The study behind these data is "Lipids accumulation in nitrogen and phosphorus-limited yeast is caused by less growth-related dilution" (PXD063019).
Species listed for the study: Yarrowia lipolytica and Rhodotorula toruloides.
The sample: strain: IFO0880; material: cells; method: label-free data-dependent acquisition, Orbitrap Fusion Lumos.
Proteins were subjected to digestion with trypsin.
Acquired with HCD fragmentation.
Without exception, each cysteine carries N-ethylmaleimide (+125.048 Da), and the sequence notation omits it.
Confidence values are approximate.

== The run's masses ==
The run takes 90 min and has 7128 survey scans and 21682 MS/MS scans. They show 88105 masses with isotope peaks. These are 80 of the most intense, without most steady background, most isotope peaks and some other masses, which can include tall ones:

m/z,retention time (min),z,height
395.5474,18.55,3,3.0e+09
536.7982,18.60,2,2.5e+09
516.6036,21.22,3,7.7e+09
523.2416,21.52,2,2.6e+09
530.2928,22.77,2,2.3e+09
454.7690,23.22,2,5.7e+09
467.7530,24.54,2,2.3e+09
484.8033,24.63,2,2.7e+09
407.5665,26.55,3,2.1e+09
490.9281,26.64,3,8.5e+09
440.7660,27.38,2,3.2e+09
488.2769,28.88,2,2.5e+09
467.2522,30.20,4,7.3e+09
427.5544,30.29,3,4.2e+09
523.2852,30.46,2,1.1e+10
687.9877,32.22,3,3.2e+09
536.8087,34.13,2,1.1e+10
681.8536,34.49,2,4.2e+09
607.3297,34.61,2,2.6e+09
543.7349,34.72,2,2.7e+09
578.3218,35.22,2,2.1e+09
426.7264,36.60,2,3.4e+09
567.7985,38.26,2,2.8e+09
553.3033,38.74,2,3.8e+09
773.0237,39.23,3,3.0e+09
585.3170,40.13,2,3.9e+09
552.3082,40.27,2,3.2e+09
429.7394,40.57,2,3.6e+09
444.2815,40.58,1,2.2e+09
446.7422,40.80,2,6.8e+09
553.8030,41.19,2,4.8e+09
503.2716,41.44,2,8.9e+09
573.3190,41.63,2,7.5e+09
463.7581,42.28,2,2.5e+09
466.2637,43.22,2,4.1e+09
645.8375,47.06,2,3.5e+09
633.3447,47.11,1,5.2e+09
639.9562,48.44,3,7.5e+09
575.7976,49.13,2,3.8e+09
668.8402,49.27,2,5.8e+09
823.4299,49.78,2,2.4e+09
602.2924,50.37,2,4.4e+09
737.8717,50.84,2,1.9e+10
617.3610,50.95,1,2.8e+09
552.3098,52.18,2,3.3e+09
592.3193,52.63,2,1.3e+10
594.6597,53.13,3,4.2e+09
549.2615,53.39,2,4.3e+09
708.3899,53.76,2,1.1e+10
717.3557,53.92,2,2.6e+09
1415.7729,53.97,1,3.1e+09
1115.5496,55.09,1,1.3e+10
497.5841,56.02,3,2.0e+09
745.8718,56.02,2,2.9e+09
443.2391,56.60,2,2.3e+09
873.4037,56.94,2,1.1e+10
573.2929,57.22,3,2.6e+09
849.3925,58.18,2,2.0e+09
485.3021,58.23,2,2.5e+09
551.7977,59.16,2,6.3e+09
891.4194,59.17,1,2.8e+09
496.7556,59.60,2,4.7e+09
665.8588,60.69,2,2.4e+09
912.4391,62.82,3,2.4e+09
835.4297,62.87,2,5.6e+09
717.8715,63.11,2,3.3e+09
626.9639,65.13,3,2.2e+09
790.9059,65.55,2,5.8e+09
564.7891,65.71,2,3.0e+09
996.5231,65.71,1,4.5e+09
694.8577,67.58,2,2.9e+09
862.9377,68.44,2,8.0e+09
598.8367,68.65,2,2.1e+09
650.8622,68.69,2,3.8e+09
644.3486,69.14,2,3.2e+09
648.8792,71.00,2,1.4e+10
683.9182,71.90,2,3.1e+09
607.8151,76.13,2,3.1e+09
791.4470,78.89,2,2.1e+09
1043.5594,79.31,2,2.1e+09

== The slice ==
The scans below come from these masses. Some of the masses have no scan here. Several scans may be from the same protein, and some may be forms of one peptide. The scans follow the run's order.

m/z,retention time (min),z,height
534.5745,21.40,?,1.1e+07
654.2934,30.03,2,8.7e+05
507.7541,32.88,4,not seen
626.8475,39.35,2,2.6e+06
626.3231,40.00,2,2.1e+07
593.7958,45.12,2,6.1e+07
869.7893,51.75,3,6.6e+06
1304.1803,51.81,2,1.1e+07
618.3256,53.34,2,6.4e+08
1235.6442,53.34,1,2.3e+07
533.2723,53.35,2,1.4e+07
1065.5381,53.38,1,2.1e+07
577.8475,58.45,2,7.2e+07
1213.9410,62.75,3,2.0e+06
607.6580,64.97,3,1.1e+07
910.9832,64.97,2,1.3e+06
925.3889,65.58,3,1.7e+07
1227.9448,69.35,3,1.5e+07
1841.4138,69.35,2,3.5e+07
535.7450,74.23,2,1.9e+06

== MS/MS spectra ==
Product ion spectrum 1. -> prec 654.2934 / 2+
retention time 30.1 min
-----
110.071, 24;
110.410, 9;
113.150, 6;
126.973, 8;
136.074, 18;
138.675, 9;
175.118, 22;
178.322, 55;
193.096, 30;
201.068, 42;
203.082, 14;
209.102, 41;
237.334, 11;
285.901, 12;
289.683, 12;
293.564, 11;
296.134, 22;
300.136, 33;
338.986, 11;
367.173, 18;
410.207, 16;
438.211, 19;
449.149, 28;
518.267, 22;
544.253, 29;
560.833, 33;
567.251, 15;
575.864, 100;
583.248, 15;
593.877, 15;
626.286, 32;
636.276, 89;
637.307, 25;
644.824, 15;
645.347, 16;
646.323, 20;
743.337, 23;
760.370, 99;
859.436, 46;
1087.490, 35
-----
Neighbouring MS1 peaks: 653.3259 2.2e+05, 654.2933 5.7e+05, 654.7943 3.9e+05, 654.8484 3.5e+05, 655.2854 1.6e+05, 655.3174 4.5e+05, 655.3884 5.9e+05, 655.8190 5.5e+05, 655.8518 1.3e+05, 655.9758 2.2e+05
Plausible peptides: {"GYCVNQSNAAR": 0.98}
From: Actin cytoskeleton-regulatory complex protein PAN1 (FGENESH: predicted gene_11.110, A0A0K3CLC6)
Fragment matches: 136.074 [imm. Y], 175.118 [y1], 193.096 [a2], 203.082 [b2-H2O], 449.149 [b3], 518.267 [y5], 544.253 [y9^2+], 646.323 [y6], 743.337 [y7-NH3], 760.370 [y7], 859.436 [y8], 1087.490 [y9]

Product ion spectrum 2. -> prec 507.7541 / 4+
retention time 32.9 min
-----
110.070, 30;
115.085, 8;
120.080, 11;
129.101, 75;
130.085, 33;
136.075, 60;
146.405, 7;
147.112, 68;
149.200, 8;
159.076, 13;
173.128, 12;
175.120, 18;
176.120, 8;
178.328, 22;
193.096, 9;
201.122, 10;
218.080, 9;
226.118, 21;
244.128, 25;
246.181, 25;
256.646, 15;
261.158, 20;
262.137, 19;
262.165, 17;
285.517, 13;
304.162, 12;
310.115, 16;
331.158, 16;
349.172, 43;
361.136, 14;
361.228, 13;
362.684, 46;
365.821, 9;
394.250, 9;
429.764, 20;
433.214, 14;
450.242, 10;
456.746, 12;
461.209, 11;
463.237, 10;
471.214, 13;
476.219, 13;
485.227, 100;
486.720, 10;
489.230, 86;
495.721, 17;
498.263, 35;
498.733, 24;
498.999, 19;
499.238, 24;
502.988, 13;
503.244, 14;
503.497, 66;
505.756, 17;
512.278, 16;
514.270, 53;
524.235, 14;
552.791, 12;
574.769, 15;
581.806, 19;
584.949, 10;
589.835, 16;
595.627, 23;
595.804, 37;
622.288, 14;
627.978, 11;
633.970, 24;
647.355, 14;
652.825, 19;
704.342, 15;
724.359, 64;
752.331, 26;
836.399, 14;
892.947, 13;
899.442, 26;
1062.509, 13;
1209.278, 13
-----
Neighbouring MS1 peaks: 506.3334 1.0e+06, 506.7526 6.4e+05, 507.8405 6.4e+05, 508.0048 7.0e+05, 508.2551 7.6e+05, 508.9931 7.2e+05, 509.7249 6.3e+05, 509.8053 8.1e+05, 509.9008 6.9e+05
Plausible peptides: {"KDLSRPMAAGYNPDHVEK": 0.99}
From: Valine--tRNA ligase, mitochondrial (AAT19DRAFT_16528, A0A2T0A3L0)
Fragment matches: 110.070 [imm. H], 129.101 [y1-H2O], 130.085 [y1-NH3], 136.075 [imm. Y], 147.112 [y1], 226.118 [b2-H2O], 244.128 [b2], 256.646 [y4^2+], 362.684 [y6^2+], 450.242 [b8^2+], 503.244 [precursor-H2O^4+], 503.497 [precursor-NH3^4+], 505.756 [b10-NH3^2+], 512.278 [y4], 514.270 [b10^2+], 584.949 [b16^3+], 595.627 [y16^3+], 595.804 [b11^2+], 627.978 [b17^3+], 633.970 [y17^3+], 652.825 [b12^2+], 724.359 [y6], 836.399 [y15^2+], 892.947 [y16^2+]

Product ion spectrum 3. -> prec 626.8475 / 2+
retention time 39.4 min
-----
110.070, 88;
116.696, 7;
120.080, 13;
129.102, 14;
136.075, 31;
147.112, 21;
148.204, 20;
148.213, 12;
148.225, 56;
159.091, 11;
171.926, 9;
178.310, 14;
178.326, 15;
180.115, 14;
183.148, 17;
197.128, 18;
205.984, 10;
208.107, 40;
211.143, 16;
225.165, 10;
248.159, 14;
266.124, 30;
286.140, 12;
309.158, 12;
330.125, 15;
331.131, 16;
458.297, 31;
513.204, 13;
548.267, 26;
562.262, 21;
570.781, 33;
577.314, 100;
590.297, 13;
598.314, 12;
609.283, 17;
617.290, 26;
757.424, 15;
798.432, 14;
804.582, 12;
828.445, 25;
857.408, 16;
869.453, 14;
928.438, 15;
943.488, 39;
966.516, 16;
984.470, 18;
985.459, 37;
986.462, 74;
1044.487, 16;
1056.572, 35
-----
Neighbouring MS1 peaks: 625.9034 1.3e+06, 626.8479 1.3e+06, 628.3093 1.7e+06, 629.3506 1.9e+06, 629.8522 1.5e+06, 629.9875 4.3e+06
Plausible peptides: {"VPLDANGQPLTK": 0.99}
From: Valine--tRNA ligase, mitochondrial (AAT19DRAFT_16528, A0A2T0A3L0)
Fragment matches: 129.102 [y1-H2O], 147.112 [y1], 197.128 [b2], 248.159 [y2], 458.297 [y4], 577.314 [y11^2+], 757.424 [y7], 828.445 [y8], 943.488 [y9], 1056.572 [y10]

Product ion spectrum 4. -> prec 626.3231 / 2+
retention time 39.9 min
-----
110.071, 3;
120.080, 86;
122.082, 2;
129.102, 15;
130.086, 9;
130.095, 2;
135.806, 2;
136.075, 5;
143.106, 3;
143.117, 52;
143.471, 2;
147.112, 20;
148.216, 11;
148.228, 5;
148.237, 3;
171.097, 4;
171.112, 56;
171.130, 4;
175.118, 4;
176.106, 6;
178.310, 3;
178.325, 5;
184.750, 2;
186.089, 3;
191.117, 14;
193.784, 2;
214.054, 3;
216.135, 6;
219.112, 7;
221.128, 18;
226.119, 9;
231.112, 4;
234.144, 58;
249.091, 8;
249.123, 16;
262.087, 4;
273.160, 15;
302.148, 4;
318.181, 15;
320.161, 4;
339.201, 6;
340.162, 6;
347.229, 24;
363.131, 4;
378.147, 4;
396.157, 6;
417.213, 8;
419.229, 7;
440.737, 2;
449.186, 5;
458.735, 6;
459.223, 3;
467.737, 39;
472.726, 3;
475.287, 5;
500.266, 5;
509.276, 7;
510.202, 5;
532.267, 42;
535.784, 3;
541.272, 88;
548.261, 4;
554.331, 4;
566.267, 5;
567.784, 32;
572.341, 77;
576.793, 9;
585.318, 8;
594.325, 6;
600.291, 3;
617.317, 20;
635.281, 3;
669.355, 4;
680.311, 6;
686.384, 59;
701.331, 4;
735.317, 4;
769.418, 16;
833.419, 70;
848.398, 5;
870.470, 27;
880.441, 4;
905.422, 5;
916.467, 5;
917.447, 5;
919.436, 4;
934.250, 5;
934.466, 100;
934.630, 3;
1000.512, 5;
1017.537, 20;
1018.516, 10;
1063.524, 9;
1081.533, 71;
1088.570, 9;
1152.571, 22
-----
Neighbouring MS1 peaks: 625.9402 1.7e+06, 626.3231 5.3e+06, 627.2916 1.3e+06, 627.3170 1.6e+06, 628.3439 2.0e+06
Plausible peptides: {"VAFTM(+15.99)NPQLSK": 0.99}
From: Valine--tRNA ligase, mitochondrial (AAT19DRAFT_16528, A0A2T0A3L0)
Fragment matches: 120.080 [imm. F], 129.102 [y1-H2O], 130.086 [y1-NH3], 143.117 [a2], 147.112 [y1], 171.112 [b2], 191.117 [int AF-CO], 216.135 [y2-H2O], 219.112 [int AF], 221.128 [int FT-CO], 226.119 [int PQ], 231.112 [int FT-H2O], 234.144 [y2], 249.091 [int TM(+15.99)], 249.123 [int FT], 262.087 [int M(+15.99)N], 302.148 [int AFT-H2O], 318.181 [b3], 320.161 [int AFT], 339.201 [int PQL], 340.162 [int NPQ], 347.229 [y3], 363.131 [int TM(+15.99)N], 378.147 [int FTM(+15.99)-H2O], 396.157 [int FTM(+15.99)], 417.213 [y7^2+], 419.229 [b4], 458.735 [y8-H2O^2+], 459.223 [y8-NH3^2+], 467.737 [y8^2+], 475.287 [y4], 510.202 [int FTM(+15.99)N], 532.267 [y9-H2O^2+], 541.272 [y9^2+], 554.331 [y5-H2O], 566.267 [b5], 567.784 [y10-H2O^2+], 572.341 [y5], 576.793 [y10^2+], 594.325 [precursor-CH4SO^2+], 617.317 [precursor-H2O^2+], 669.355 [y6-NH3], 680.311 [b6], 686.384 [y6], 769.418 [y7-CH4SO], 833.419 [y7], 870.470 [y8-CH4SO], 905.422 [b8], 917.447 [y8-NH3], 934.466 [y8], 1017.537 [y9-CH4SO], 1063.524 [y9-H2O], 1081.533 [y9], 1088.570 [y10-CH4SO], 1152.571 [y10]

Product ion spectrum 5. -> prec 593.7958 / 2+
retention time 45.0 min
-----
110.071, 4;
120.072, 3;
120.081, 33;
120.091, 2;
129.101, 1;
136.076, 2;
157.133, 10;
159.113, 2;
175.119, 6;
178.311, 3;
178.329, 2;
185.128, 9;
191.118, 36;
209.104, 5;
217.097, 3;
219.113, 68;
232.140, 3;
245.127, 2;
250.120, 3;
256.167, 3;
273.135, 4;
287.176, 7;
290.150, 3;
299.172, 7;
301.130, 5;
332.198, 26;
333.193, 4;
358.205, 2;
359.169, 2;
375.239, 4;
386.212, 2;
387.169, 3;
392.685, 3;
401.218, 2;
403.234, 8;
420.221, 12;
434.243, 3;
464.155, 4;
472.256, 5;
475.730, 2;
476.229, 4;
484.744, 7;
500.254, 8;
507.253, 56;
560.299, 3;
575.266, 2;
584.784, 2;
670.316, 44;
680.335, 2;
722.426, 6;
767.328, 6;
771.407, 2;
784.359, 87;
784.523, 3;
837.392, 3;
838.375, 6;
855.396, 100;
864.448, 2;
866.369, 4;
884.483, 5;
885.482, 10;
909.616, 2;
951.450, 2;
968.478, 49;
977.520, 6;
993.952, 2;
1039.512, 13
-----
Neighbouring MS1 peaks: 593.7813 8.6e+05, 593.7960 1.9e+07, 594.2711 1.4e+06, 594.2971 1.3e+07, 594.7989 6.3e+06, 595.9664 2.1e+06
Plausible peptides: {"FALANYSSTGR": 0.99}
From: Valine--tRNA ligase, mitochondrial (AAT19DRAFT_16528, A0A2T0A3L0)
Fragment matches: 120.081 [imm. F], 136.076 [imm. Y], 157.133 [int AL-CO], 175.119 [y1], 185.128 [int AL], 191.118 [a2], 219.113 [b2], 232.140 [y2], 245.127 [y5-H2O^2+], 256.167 [int ALA], 299.172 [int LAN], 332.198 [b3], 375.239 [a4], 392.685 [y7^2+], 403.234 [b4], 420.221 [y4], 476.229 [y9-NH3^2+], 484.744 [y9^2+], 500.254 [b5-NH3], 507.253 [y5], 670.316 [y6], 680.335 [b6], 767.328 [y7-NH3], 784.359 [y7], 838.375 [y8-NH3], 855.396 [y8], 951.450 [y9-NH3], 968.478 [y9], 1039.512 [y10]

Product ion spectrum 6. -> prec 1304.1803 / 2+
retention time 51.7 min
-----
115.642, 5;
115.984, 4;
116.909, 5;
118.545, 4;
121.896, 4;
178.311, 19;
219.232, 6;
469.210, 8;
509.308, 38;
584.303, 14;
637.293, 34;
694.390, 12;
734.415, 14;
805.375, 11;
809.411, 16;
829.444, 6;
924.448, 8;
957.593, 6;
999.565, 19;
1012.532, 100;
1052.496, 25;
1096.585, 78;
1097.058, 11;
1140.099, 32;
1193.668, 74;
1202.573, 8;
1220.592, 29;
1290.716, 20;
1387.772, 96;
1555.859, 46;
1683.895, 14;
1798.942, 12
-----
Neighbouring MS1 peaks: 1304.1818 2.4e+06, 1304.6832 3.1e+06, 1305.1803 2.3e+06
Plausible peptides: {"SAVASPAPGAN(+0.98)GAPAPPPPPPAPGAPPAPK": 0.90}
From: Actin cytoskeleton-regulatory complex protein PAN1 (FGENESH: predicted gene_11.110, A0A0K3CLC6)
Fragment matches: 509.308 [y5], 584.303 [b7], 694.390 [y15^2+], 734.415 [y8], 809.411 [b10], 924.448 [b11], 999.565 [y11], 1012.532 [y23^2+], 1052.496 [b13], 1096.585 [y25^2+], 1140.099 [y26^2+], 1193.668 [y13], 1202.573 [b15-H2O], 1220.592 [b15], 1290.716 [y14], 1387.772 [y15], 1555.859 [y17], 1683.895 [y19], 1798.942 [y20]

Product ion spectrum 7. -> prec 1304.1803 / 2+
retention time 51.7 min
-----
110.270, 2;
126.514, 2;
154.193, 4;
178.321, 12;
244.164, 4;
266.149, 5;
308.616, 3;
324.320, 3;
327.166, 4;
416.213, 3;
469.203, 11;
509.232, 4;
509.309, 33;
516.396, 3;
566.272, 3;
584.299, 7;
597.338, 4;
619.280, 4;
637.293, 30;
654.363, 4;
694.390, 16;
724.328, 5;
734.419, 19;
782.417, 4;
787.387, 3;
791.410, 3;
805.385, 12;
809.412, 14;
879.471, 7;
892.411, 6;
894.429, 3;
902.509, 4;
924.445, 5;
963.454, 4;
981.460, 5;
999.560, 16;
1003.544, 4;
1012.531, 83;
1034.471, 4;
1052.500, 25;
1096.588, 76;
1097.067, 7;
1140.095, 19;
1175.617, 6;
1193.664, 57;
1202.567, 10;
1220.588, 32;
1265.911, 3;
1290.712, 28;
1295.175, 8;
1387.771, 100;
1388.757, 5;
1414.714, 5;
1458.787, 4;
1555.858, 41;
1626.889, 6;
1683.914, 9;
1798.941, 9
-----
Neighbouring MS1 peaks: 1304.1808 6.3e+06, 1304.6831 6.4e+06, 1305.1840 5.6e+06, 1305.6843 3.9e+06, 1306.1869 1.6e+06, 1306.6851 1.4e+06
The same precursor as scan 6 and at about the same time. The peaks in common include scan 6's y15, y15^2+, y17, y19, y20, y23^2+, y25^2+ and y26^2+.
Plausible peptides: {"SAVASPAPGAN(+0.98)GAPAPPPPPPAPGAPPAPK": 0.99}
From: Actin cytoskeleton-regulatory complex protein PAN1 (FGENESH: predicted gene_11.110, A0A0K3CLC6)
Fragment matches: 244.164 [y2], 266.149 [int PAP], 327.166 [int ASPA], 416.213 [b5], 469.203 [int PGAN(+0.98)GA], 509.232 [int PAPGAN(+0.98)], 509.309 [y5], 584.299 [b7], 694.390 [y15^2+], 734.419 [y8], 791.410 [b10-H2O], 809.412 [b10], 902.509 [y10], 924.445 [b11], 963.454 [b12-H2O], 981.460 [b12], 999.560 [y11], 1012.531 [y23^2+], 1052.500 [b13], 1096.588 [y25^2+], 1140.095 [y26^2+], 1175.617 [y27^2+], 1193.664 [y13], 1202.567 [b15-H2O], 1220.588 [b15], 1290.712 [y14], 1295.175 [precursor-H2O^2+], 1387.771 [y15], 1555.858 [y17], 1626.889 [y18], 1683.914 [y19], 1798.941 [y20]

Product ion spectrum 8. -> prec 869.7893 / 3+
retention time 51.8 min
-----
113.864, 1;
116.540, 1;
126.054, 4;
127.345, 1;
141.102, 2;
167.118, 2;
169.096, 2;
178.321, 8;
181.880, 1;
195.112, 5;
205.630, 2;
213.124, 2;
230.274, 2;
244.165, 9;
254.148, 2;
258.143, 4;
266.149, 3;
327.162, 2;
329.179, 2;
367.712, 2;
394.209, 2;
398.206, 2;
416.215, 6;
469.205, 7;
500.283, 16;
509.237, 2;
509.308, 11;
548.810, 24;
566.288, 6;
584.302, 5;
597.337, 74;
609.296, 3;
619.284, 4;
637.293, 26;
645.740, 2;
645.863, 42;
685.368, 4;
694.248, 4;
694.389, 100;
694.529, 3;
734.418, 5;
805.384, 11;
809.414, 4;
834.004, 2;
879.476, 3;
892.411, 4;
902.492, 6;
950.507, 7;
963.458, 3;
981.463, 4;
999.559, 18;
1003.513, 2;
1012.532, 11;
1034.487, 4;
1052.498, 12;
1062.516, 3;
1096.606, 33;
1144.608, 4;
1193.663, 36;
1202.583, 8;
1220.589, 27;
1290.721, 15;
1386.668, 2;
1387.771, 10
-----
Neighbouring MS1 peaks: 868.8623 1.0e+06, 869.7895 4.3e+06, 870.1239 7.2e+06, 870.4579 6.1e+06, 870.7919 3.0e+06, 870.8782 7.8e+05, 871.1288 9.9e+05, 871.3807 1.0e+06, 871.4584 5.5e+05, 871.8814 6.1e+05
The same neutral mass as scan 6, at another charge and at about the same time. Shared peaks include that scan's y5, y8, y11, y13, y14, y15, y15^2+ and y23^2+.
Plausible peptides: {"SAVASPAPGAN(+0.98)GAPAPPPPPPAPGAPPAPK": 0.95}
From: Actin cytoskeleton-regulatory complex protein PAN1 (FGENESH: predicted gene_11.110, A0A0K3CLC6)
Fragment matches: 141.102 [int PA-CO], 167.118 [int PP-CO], 169.096 [int PA], 195.112 [int PP], 244.165 [y2], 258.143 [b3], 266.149 [int PAP], 329.179 [b4], 367.712 [y8^2+], 394.209 [int PAPGA], 398.206 [b5-H2O], 416.215 [b5], 469.205 [int PGAN(+0.98)GA], 500.283 [y11^2+], 509.237 [int PAPGAN(+0.98)], 509.308 [y5], 548.810 [y12^2+], 566.288 [b7-H2O], 584.302 [b7], 597.337 [y13^2+], 645.863 [y14^2+], 694.389 [y15^2+], 734.418 [y8], 809.414 [b10], 963.458 [b12-H2O], 981.463 [b12], 999.559 [y11], 1012.532 [y23^2+], 1034.487 [b13-H2O], 1052.498 [b13], 1096.606 [y12], 1193.663 [y13], 1202.583 [b15-H2O], 1220.589 [b15], 1290.721 [y14], 1387.771 [y15]

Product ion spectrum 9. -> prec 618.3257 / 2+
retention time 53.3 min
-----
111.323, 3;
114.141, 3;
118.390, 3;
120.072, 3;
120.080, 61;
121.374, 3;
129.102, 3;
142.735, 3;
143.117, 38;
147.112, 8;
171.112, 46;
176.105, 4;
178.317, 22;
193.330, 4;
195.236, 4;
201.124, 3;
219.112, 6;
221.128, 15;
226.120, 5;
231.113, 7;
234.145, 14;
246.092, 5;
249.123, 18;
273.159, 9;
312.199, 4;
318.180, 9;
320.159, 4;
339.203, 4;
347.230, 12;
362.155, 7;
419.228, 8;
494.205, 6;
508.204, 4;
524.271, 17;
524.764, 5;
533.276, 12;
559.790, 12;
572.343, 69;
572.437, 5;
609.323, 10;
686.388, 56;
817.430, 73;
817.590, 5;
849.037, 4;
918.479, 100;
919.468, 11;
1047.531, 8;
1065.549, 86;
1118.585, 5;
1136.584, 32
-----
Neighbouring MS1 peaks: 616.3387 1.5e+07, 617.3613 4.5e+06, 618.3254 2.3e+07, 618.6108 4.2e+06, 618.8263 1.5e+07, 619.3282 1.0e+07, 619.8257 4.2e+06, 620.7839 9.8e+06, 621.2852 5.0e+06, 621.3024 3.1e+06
Relative to scan 4, the neutral mass is about 15.99 Da lighter. The peaks in common include scan 4's b2, b3, b4, y1, y2, y3, y5 and y6. Shifted by that mass, divided by the ion's charge: scan 4's y7 to 817.430, y8 to 918.479, y9 to 1065.549, y9^2+ to 533.276, y10 to 1136.584.
Plausible peptides: {"VAFTMNPQLSK": 0.99}
From: Valine--tRNA ligase, mitochondrial (AAT19DRAFT_16528, A0A2T0A3L0)
Fragment matches: 120.080 [imm. F], 129.102 [y1-H2O], 143.117 [a2], 147.112 [y1], 171.112 [b2], 201.124 [int LS], 219.112 [int AF], 221.128 [int FT-CO], 226.120 [int PQ], 231.113 [int FT-H2O], 234.145 [y2], 246.092 [int MN], 249.123 [int FT], 318.180 [b3], 320.159 [int AFT], 339.203 [int PQL], 347.230 [y3], 419.228 [b4], 524.271 [y9-H2O^2+], 524.764 [y9-NH3^2+], 533.276 [y9^2+], 559.790 [y10-H2O^2+], 572.343 [y5], 609.323 [precursor-H2O^2+], 686.388 [y6], 817.430 [y7], 918.479 [y8], 1047.531 [y9-H2O], 1065.549 [y9], 1118.585 [y10-H2O], 1136.584 [y10]

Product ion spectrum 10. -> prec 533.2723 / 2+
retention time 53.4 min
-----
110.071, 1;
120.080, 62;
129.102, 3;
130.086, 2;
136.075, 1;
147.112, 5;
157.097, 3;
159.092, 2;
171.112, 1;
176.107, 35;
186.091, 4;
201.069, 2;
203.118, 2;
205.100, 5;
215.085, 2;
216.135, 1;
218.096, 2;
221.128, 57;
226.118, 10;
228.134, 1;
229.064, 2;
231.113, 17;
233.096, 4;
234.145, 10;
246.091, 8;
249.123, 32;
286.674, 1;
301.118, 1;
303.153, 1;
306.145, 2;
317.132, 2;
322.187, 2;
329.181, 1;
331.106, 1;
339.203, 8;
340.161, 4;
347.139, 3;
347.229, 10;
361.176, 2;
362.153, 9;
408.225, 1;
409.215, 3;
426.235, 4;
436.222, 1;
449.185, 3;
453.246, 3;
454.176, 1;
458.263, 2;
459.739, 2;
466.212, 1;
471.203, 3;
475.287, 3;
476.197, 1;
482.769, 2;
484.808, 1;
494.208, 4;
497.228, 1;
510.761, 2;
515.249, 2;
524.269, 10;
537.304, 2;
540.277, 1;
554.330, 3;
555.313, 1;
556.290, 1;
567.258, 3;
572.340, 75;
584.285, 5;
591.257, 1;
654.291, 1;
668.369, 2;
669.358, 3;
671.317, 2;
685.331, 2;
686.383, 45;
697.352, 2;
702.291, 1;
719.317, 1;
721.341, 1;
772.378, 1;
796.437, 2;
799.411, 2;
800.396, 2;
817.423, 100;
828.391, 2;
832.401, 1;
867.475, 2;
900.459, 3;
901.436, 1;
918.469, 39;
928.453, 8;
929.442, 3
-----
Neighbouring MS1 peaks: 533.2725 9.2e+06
Against scan 9, this peptide measures about 170.11 Da lighter. The two peak together, so the shorter may have broken off the longer in the ion source. The peaks in common include scan 9's y1, y2, y3, y5, y6, y7 and y8. Moved by the same mass: scan 9's b4 to 249.123 (b2 here).
Plausible peptides: {"FTMNPQLSK": 0.99}
From: Valine--tRNA ligase, mitochondrial (AAT19DRAFT_16528, A0A2T0A3L0)
Fragment matches: 120.080 [imm. F], 129.102 [y1-H2O], 130.086 [y1-NH3], 147.112 [y1], 205.100 [int TM-CO], 215.085 [int TM-H2O], 216.135 [y2-H2O], 218.096 [int MN-CO], 221.128 [a2], 226.118 [int PQ], 231.113 [b2-H2O], 233.096 [int TM], 234.145 [y2], 246.091 [int MN], 249.123 [b2], 286.674 [y5^2+], 329.181 [int QLS], 339.203 [int PQL], 340.161 [int NPQ], 347.139 [int TMN], 347.229 [y3], 362.153 [b3-H2O], 409.215 [y7^2+], 426.235 [int PQLS], 453.246 [int NPQL], 458.263 [y4-NH3], 459.739 [y8^2+], 466.212 [a4], 471.203 [int MNPQ], 475.287 [y4], 476.197 [b4-H2O], 494.208 [b4], 524.269 [precursor-H2O^2+], 554.330 [y5-H2O], 555.313 [y5-NH3], 572.340 [y5], 591.257 [b5], 668.369 [y6-H2O], 669.358 [y6-NH3], 686.383 [y6], 702.291 [b6-NH3], 719.317 [b6], 799.411 [y7-H2O], 800.396 [y7-NH3], 817.423 [y7], 832.401 [b7], 900.459 [y8-H2O], 918.469 [y8]

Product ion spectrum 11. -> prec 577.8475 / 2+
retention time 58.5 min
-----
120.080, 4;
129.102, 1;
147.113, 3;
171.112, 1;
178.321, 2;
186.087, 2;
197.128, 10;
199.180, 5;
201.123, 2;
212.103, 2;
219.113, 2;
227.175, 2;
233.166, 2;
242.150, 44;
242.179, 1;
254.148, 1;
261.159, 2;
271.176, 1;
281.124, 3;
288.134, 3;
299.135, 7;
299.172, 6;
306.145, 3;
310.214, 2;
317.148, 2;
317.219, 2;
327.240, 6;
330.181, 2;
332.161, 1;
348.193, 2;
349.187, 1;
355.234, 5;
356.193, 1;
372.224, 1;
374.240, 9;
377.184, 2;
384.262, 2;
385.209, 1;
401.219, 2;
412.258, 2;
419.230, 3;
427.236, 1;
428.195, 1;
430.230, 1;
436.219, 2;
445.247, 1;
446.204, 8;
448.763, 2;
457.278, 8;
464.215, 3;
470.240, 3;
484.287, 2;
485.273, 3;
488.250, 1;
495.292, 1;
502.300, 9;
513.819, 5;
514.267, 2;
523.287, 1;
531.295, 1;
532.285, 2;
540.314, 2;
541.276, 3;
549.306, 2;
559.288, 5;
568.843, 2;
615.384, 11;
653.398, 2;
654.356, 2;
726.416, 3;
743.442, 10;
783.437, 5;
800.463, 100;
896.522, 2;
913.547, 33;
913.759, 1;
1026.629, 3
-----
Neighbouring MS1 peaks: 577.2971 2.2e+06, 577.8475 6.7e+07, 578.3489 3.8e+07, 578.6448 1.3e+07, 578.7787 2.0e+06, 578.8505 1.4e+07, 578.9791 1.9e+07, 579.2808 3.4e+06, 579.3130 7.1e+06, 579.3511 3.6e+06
Plausible peptides: {"GALLGQIQGGLK": 0.99}
From: Actin cytoskeleton-regulatory complex protein PAN1 (FGENESH: predicted gene_11.110, A0A0K3CLC6)
Fragment matches: 129.102 [y1-H2O], 147.113 [y1], 171.112 [int LG], 186.087 [int GQ], 199.180 [int LL-CO], 227.175 [int LL], 242.150 [b3], 299.172 [int LGQ], 317.219 [y3], 327.240 [a4], 355.234 [b4], 356.193 [int IQGG], 372.224 [y7^2+], 374.240 [y4], 384.262 [a5], 412.258 [b5], 448.763 [y9-NH3^2+], 457.278 [y9^2+], 485.273 [y5-NH3], 502.300 [y5], 513.819 [y10^2+], 523.287 [b6-NH3], 540.314 [b6], 568.843 [precursor-H2O^2+], 615.384 [y6], 653.398 [b7], 726.416 [y7-NH3], 743.442 [y7], 783.437 [y8-NH3], 800.463 [y8], 896.522 [y9-NH3], 913.547 [y9], 1026.629 [y10]

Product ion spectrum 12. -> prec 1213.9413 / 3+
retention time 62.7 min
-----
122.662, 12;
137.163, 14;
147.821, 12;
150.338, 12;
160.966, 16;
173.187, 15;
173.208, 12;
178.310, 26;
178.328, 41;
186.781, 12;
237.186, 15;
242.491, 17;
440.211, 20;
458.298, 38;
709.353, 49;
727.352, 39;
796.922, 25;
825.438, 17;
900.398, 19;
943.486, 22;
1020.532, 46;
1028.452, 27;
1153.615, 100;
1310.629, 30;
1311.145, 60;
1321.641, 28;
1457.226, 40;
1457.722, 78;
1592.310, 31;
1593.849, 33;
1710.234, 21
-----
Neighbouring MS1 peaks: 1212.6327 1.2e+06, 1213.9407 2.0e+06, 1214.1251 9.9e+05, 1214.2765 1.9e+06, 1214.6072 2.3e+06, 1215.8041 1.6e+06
Plausible peptides: {"STTPAPTAPPVPGATEQSTQQPAGDVPLDANGQPLTK": 0.60}
From: Valine--tRNA ligase, mitochondrial (AAT19DRAFT_16528, A0A2T0A3L0), if the peptide is right
Fragment matches: 440.211 [b5-H2O], 458.298 [y4], 709.353 [b8-H2O], 727.352 [b8], 796.922 [y16^2+], 943.486 [y9], 1020.532 [b11], 1153.615 [y11], 1310.629 [y26^2+], 1457.226 [y29^2+], 1457.722 [b16-H2O]

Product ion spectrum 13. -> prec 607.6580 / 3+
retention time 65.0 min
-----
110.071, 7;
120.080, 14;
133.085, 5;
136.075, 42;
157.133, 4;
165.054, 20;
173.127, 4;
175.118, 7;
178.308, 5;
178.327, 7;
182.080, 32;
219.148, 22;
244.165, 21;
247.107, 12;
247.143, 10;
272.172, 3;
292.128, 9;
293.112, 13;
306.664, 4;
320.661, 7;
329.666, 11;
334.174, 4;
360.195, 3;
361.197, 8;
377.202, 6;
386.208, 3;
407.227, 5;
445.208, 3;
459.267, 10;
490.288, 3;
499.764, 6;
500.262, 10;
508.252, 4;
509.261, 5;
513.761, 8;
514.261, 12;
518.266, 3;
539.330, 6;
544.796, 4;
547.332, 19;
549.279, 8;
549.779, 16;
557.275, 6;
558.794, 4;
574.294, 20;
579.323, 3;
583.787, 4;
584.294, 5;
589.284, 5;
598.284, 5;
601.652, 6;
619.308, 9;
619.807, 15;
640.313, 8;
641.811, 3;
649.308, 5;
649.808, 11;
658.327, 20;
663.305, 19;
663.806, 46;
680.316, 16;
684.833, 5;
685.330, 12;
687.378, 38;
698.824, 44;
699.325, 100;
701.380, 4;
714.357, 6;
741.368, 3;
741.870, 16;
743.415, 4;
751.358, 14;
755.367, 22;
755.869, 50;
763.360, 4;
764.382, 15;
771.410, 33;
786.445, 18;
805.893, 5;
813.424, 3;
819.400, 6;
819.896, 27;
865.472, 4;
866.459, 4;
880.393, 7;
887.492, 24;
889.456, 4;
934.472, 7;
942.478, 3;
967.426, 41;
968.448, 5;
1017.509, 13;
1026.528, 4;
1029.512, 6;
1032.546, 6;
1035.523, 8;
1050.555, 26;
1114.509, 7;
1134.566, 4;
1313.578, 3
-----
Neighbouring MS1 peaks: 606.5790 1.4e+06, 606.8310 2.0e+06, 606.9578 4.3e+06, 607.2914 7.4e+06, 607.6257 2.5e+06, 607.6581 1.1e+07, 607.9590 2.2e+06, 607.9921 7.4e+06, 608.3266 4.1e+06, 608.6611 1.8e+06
Plausible peptides: {"RSAQNTLYTVLDNGLR": 0.99}
From: Valine--tRNA ligase, mitochondrial (AAT19DRAFT_16528, A0A2T0A3L0)
Fragment matches: 136.075 [imm. Y], 175.118 [y1], 320.661 [b6-H2O^2+], 329.666 [b6^2+], 377.202 [b7-H2O^2+], 386.208 [b7^2+], 459.267 [y4], 509.261 [b9-H2O^2+], 518.266 [b9^2+], 557.275 [b5], 558.794 [b10-H2O^2+], 574.294 [y5], 601.652 [precursor-H2O^3+], 640.313 [b6-H2O], 658.327 [b6], 687.378 [y6], 743.415 [a7], 771.410 [b7], 786.445 [y7], 887.492 [y8], 934.472 [b8], 1017.509 [b9-H2O], 1032.546 [y9-H2O], 1035.523 [b9], 1050.555 [y9]

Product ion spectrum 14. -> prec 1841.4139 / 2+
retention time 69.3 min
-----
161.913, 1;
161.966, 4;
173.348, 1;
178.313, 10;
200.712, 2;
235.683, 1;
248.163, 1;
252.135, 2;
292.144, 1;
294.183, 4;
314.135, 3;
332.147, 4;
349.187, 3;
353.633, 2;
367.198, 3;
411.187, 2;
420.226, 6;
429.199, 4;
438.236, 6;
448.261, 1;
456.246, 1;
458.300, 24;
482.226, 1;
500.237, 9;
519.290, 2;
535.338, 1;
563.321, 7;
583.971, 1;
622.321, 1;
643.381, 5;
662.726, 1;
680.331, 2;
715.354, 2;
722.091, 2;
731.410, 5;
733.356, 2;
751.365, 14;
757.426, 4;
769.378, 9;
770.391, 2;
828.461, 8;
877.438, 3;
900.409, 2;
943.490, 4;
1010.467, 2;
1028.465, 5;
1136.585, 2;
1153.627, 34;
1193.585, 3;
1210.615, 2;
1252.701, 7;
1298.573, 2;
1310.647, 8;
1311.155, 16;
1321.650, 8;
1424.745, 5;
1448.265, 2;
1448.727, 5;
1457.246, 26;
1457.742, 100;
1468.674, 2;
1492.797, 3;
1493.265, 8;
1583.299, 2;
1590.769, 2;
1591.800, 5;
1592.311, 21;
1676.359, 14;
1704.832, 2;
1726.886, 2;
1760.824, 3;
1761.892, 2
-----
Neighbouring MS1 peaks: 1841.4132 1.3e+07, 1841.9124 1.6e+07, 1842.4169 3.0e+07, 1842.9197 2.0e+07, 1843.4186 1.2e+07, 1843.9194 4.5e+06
Compared with scan 3, this peptide measures about 2429.13 Da heavier. The peaks in common include that scan's y2, y4, y7, y8 and y9.
Plausible peptides: {"(+42.01)-STTPAPTAPPVPGATEQSTQQPAGDVPLDANGQPLTK": 0.90}
From: Valine--tRNA ligase, mitochondrial (AAT19DRAFT_16528, A0A2T0A3L0)
Fragment matches: 248.163 [y2], 294.183 [int PPV], 314.135 [b3-H2O], 332.147 [b3], 367.198 [int TPAP], 411.187 [b4-H2O], 429.199 [b4], 438.236 [int PAPTA], 448.261 [int PPVPG], 458.300 [y4], 482.226 [b5-H2O], 500.237 [b5], 563.321 [int PTAPPV], 643.381 [y6], 680.331 [b7-H2O], 751.365 [b8-H2O], 757.426 [y7], 769.378 [b8], 828.461 [y8], 943.490 [y9], 1153.627 [y11], 1252.701 [y12], 1310.647 [y26^2+], 1311.155 [y26^2+ 13C], 1424.745 [y14], 1448.727 [y29-NH3^2+], 1457.246 [y29^2+], 1583.299 [y32-NH3^2+], 1591.800 [y32^2+]

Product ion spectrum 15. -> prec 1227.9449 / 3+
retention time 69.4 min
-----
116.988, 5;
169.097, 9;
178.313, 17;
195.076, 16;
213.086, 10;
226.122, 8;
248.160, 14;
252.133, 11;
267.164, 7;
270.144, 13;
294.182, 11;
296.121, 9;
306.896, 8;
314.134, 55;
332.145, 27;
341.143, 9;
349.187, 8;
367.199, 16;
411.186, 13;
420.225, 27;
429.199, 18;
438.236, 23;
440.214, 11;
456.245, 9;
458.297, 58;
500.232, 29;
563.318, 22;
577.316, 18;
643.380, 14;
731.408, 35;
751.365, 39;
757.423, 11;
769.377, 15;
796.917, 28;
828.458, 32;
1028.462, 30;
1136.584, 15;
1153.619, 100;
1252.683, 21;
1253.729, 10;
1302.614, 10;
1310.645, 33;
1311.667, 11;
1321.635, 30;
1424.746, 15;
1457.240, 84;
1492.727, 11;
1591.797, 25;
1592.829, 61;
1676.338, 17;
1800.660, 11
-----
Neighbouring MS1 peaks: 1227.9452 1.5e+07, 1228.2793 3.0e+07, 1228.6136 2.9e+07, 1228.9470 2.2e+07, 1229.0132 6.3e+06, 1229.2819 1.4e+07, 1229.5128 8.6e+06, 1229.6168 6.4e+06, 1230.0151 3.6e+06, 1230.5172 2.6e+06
Same neutral mass as scan 14, in a different charge state and at about the same time. The peaks in common include scan 14's y7, y8, y11, y12, y14, y26^2+, y29^2+ and y32^2+.
Plausible peptides: {"(+42.01)-STTPAPTAPPVPGATEQSTQQPAGDVPLDANGQPLTK": 0.90}
From: Valine--tRNA ligase, mitochondrial (AAT19DRAFT_16528, A0A2T0A3L0)
Fragment matches: 169.097 [int PA], 213.086 [b2-H2O], 248.160 [y2], 252.133 [int TPA-H2O], 270.144 [int TPA], 294.182 [int PPV], 314.134 [b3-H2O], 332.145 [b3], 341.143 [int PAGD], 367.199 [int TPAP], 411.186 [b4-H2O], 429.199 [b4], 438.236 [int PAPTA], 440.214 [int PAGDV], 458.297 [y4], 500.232 [b5], 563.318 [int PTAPPV], 577.316 [y11^2+], 643.380 [y6], 751.365 [b8-H2O], 757.423 [y7], 769.377 [b8], 796.917 [y16^2+], 828.458 [y8], 1136.584 [y11-NH3], 1153.619 [y11], 1252.683 [y12], 1310.645 [y26^2+], 1424.746 [y14], 1457.240 [y29^2+], 1492.727 [y30^2+], 1591.797 [y32^2+], 1592.829 [y16]

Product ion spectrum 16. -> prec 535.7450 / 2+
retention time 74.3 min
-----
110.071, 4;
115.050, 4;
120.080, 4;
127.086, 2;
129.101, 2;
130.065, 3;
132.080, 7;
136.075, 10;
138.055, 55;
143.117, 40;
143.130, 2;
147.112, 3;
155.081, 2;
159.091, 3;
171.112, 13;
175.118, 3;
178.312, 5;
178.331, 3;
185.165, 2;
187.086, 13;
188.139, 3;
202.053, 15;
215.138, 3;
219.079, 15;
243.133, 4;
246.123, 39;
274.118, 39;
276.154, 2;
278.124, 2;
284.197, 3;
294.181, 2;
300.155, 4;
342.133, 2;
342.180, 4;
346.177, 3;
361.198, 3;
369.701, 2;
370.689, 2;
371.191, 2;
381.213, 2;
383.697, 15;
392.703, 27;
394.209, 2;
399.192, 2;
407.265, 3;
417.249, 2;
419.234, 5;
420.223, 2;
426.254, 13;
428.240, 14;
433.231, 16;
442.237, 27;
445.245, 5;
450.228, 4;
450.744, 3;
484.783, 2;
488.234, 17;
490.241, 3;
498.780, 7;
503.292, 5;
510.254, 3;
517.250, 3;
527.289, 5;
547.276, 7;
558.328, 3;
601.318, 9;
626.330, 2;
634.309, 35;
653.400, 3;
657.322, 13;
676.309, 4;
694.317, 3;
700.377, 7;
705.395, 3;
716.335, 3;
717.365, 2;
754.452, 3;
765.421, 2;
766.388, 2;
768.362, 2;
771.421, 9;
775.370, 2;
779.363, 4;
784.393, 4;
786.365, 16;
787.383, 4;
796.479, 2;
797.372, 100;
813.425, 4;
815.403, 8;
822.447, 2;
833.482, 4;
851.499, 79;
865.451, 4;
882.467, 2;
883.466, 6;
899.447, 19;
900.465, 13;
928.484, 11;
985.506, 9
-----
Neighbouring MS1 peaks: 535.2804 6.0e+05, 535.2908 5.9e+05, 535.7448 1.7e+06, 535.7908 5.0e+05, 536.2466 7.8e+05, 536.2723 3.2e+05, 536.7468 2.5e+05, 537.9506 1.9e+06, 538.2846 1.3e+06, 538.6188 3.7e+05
Plausible peptides: {"SWYSWWR": 0.70}
From: Valine--tRNA ligase, mitochondrial (AAT19DRAFT_16528, A0A2T0A3L0), if the peptide is right
Fragment matches: 136.075 [imm. Y], 159.091 [imm. W], 175.118 [y1], 246.123 [a2], 274.118 [b2], 361.198 [y2], 399.192 [y5^2+], 547.276 [y3], 634.309 [y4], 779.363 [y5-H2O], 797.372 [y5]

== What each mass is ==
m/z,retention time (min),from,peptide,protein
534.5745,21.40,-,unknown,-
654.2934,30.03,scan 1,GYCVNQSNAAR,Actin cytoskeleton-regulatory complex protein PAN1 (A0A0K3CLC6)
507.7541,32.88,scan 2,KDLSRPMAAGYNPDHVEK,"Valine--tRNA ligase, mitochondrial (A0A2T0A3L0)"
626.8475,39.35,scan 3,VPLDANGQPLTK,"Valine--tRNA ligase, mitochondrial (A0A2T0A3L0)"
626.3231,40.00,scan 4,VAFTM(+15.99)NPQLSK,"Valine--tRNA ligase, mitochondrial (A0A2T0A3L0)"
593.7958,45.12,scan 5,FALANYSSTGR,"Valine--tRNA ligase, mitochondrial (A0A2T0A3L0)"
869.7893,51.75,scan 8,SAVASPAPGAN(+0.98)GAPAPPPPPPAPGAPPAPK,Actin cytoskeleton-regulatory complex protein PAN1 (A0A0K3CLC6)
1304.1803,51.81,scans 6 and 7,SAVASPAPGAN(+0.98)GAPAPPPPPPAPGAPPAPK,Actin cytoskeleton-regulatory complex protein PAN1 (A0A0K3CLC6)
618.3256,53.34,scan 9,VAFTMNPQLSK,"Valine--tRNA ligase, mitochondrial (A0A2T0A3L0)"
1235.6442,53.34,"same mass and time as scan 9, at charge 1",VAFTMNPQLSK,"Valine--tRNA ligase, mitochondrial (A0A2T0A3L0)"
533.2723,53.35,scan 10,FTMNPQLSK,"Valine--tRNA ligase, mitochondrial (A0A2T0A3L0)"
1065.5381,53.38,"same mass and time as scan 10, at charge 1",FTMNPQLSK,"Valine--tRNA ligase, mitochondrial (A0A2T0A3L0)"
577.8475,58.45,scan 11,GALLGQIQGGLK,Actin cytoskeleton-regulatory complex protein PAN1 (A0A0K3CLC6)
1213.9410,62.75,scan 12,STTPAPTAPPVPGATEQSTQQPAGDVPLDANGQPLTK (uncertain),"Valine--tRNA ligase, mitochondrial (A0A2T0A3L0), if the peptide is right"
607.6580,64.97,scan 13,RSAQNTLYTVLDNGLR,"Valine--tRNA ligase, mitochondrial (A0A2T0A3L0)"
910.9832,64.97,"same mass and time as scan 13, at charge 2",RSAQNTLYTVLDNGLR,"Valine--tRNA ligase, mitochondrial (A0A2T0A3L0)"
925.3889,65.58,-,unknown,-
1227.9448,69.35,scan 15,(+42.01)-STTPAPTAPPVPGATEQSTQQPAGDVPLDANGQPLTK,"Valine--tRNA ligase, mitochondrial (A0A2T0A3L0)"
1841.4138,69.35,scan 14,(+42.01)-STTPAPTAPPVPGATEQSTQQPAGDVPLDANGQPLTK,"Valine--tRNA ligase, mitochondrial (A0A2T0A3L0)"
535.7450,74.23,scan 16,SWYSWWR (uncertain),"Valine--tRNA ligase, mitochondrial (A0A2T0A3L0), if the peptide is right"

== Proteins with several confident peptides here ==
- Scans 1, 6, 7, 8 and 11: 3 peptides of Actin cytoskeleton-regulatory complex protein PAN1 (FGENESH: predicted gene_11.110, A0A0K3CLC6). These scans cover residues 983-1012, 1028-1039 and 1572-1582 of its 1801 residues.
- Scans 2, 3, 4, 5, 9, 10, 13, 14 and 15: 7 peptides of Valine--tRNA ligase, mitochondrial (AAT19DRAFT_16528, A0A2T0A3L0). These scans cover residues 34-70, 133-150, 309-319, 787-797 and 908-923 of its 1129 residues. Scans 12 and 16 may belong here too.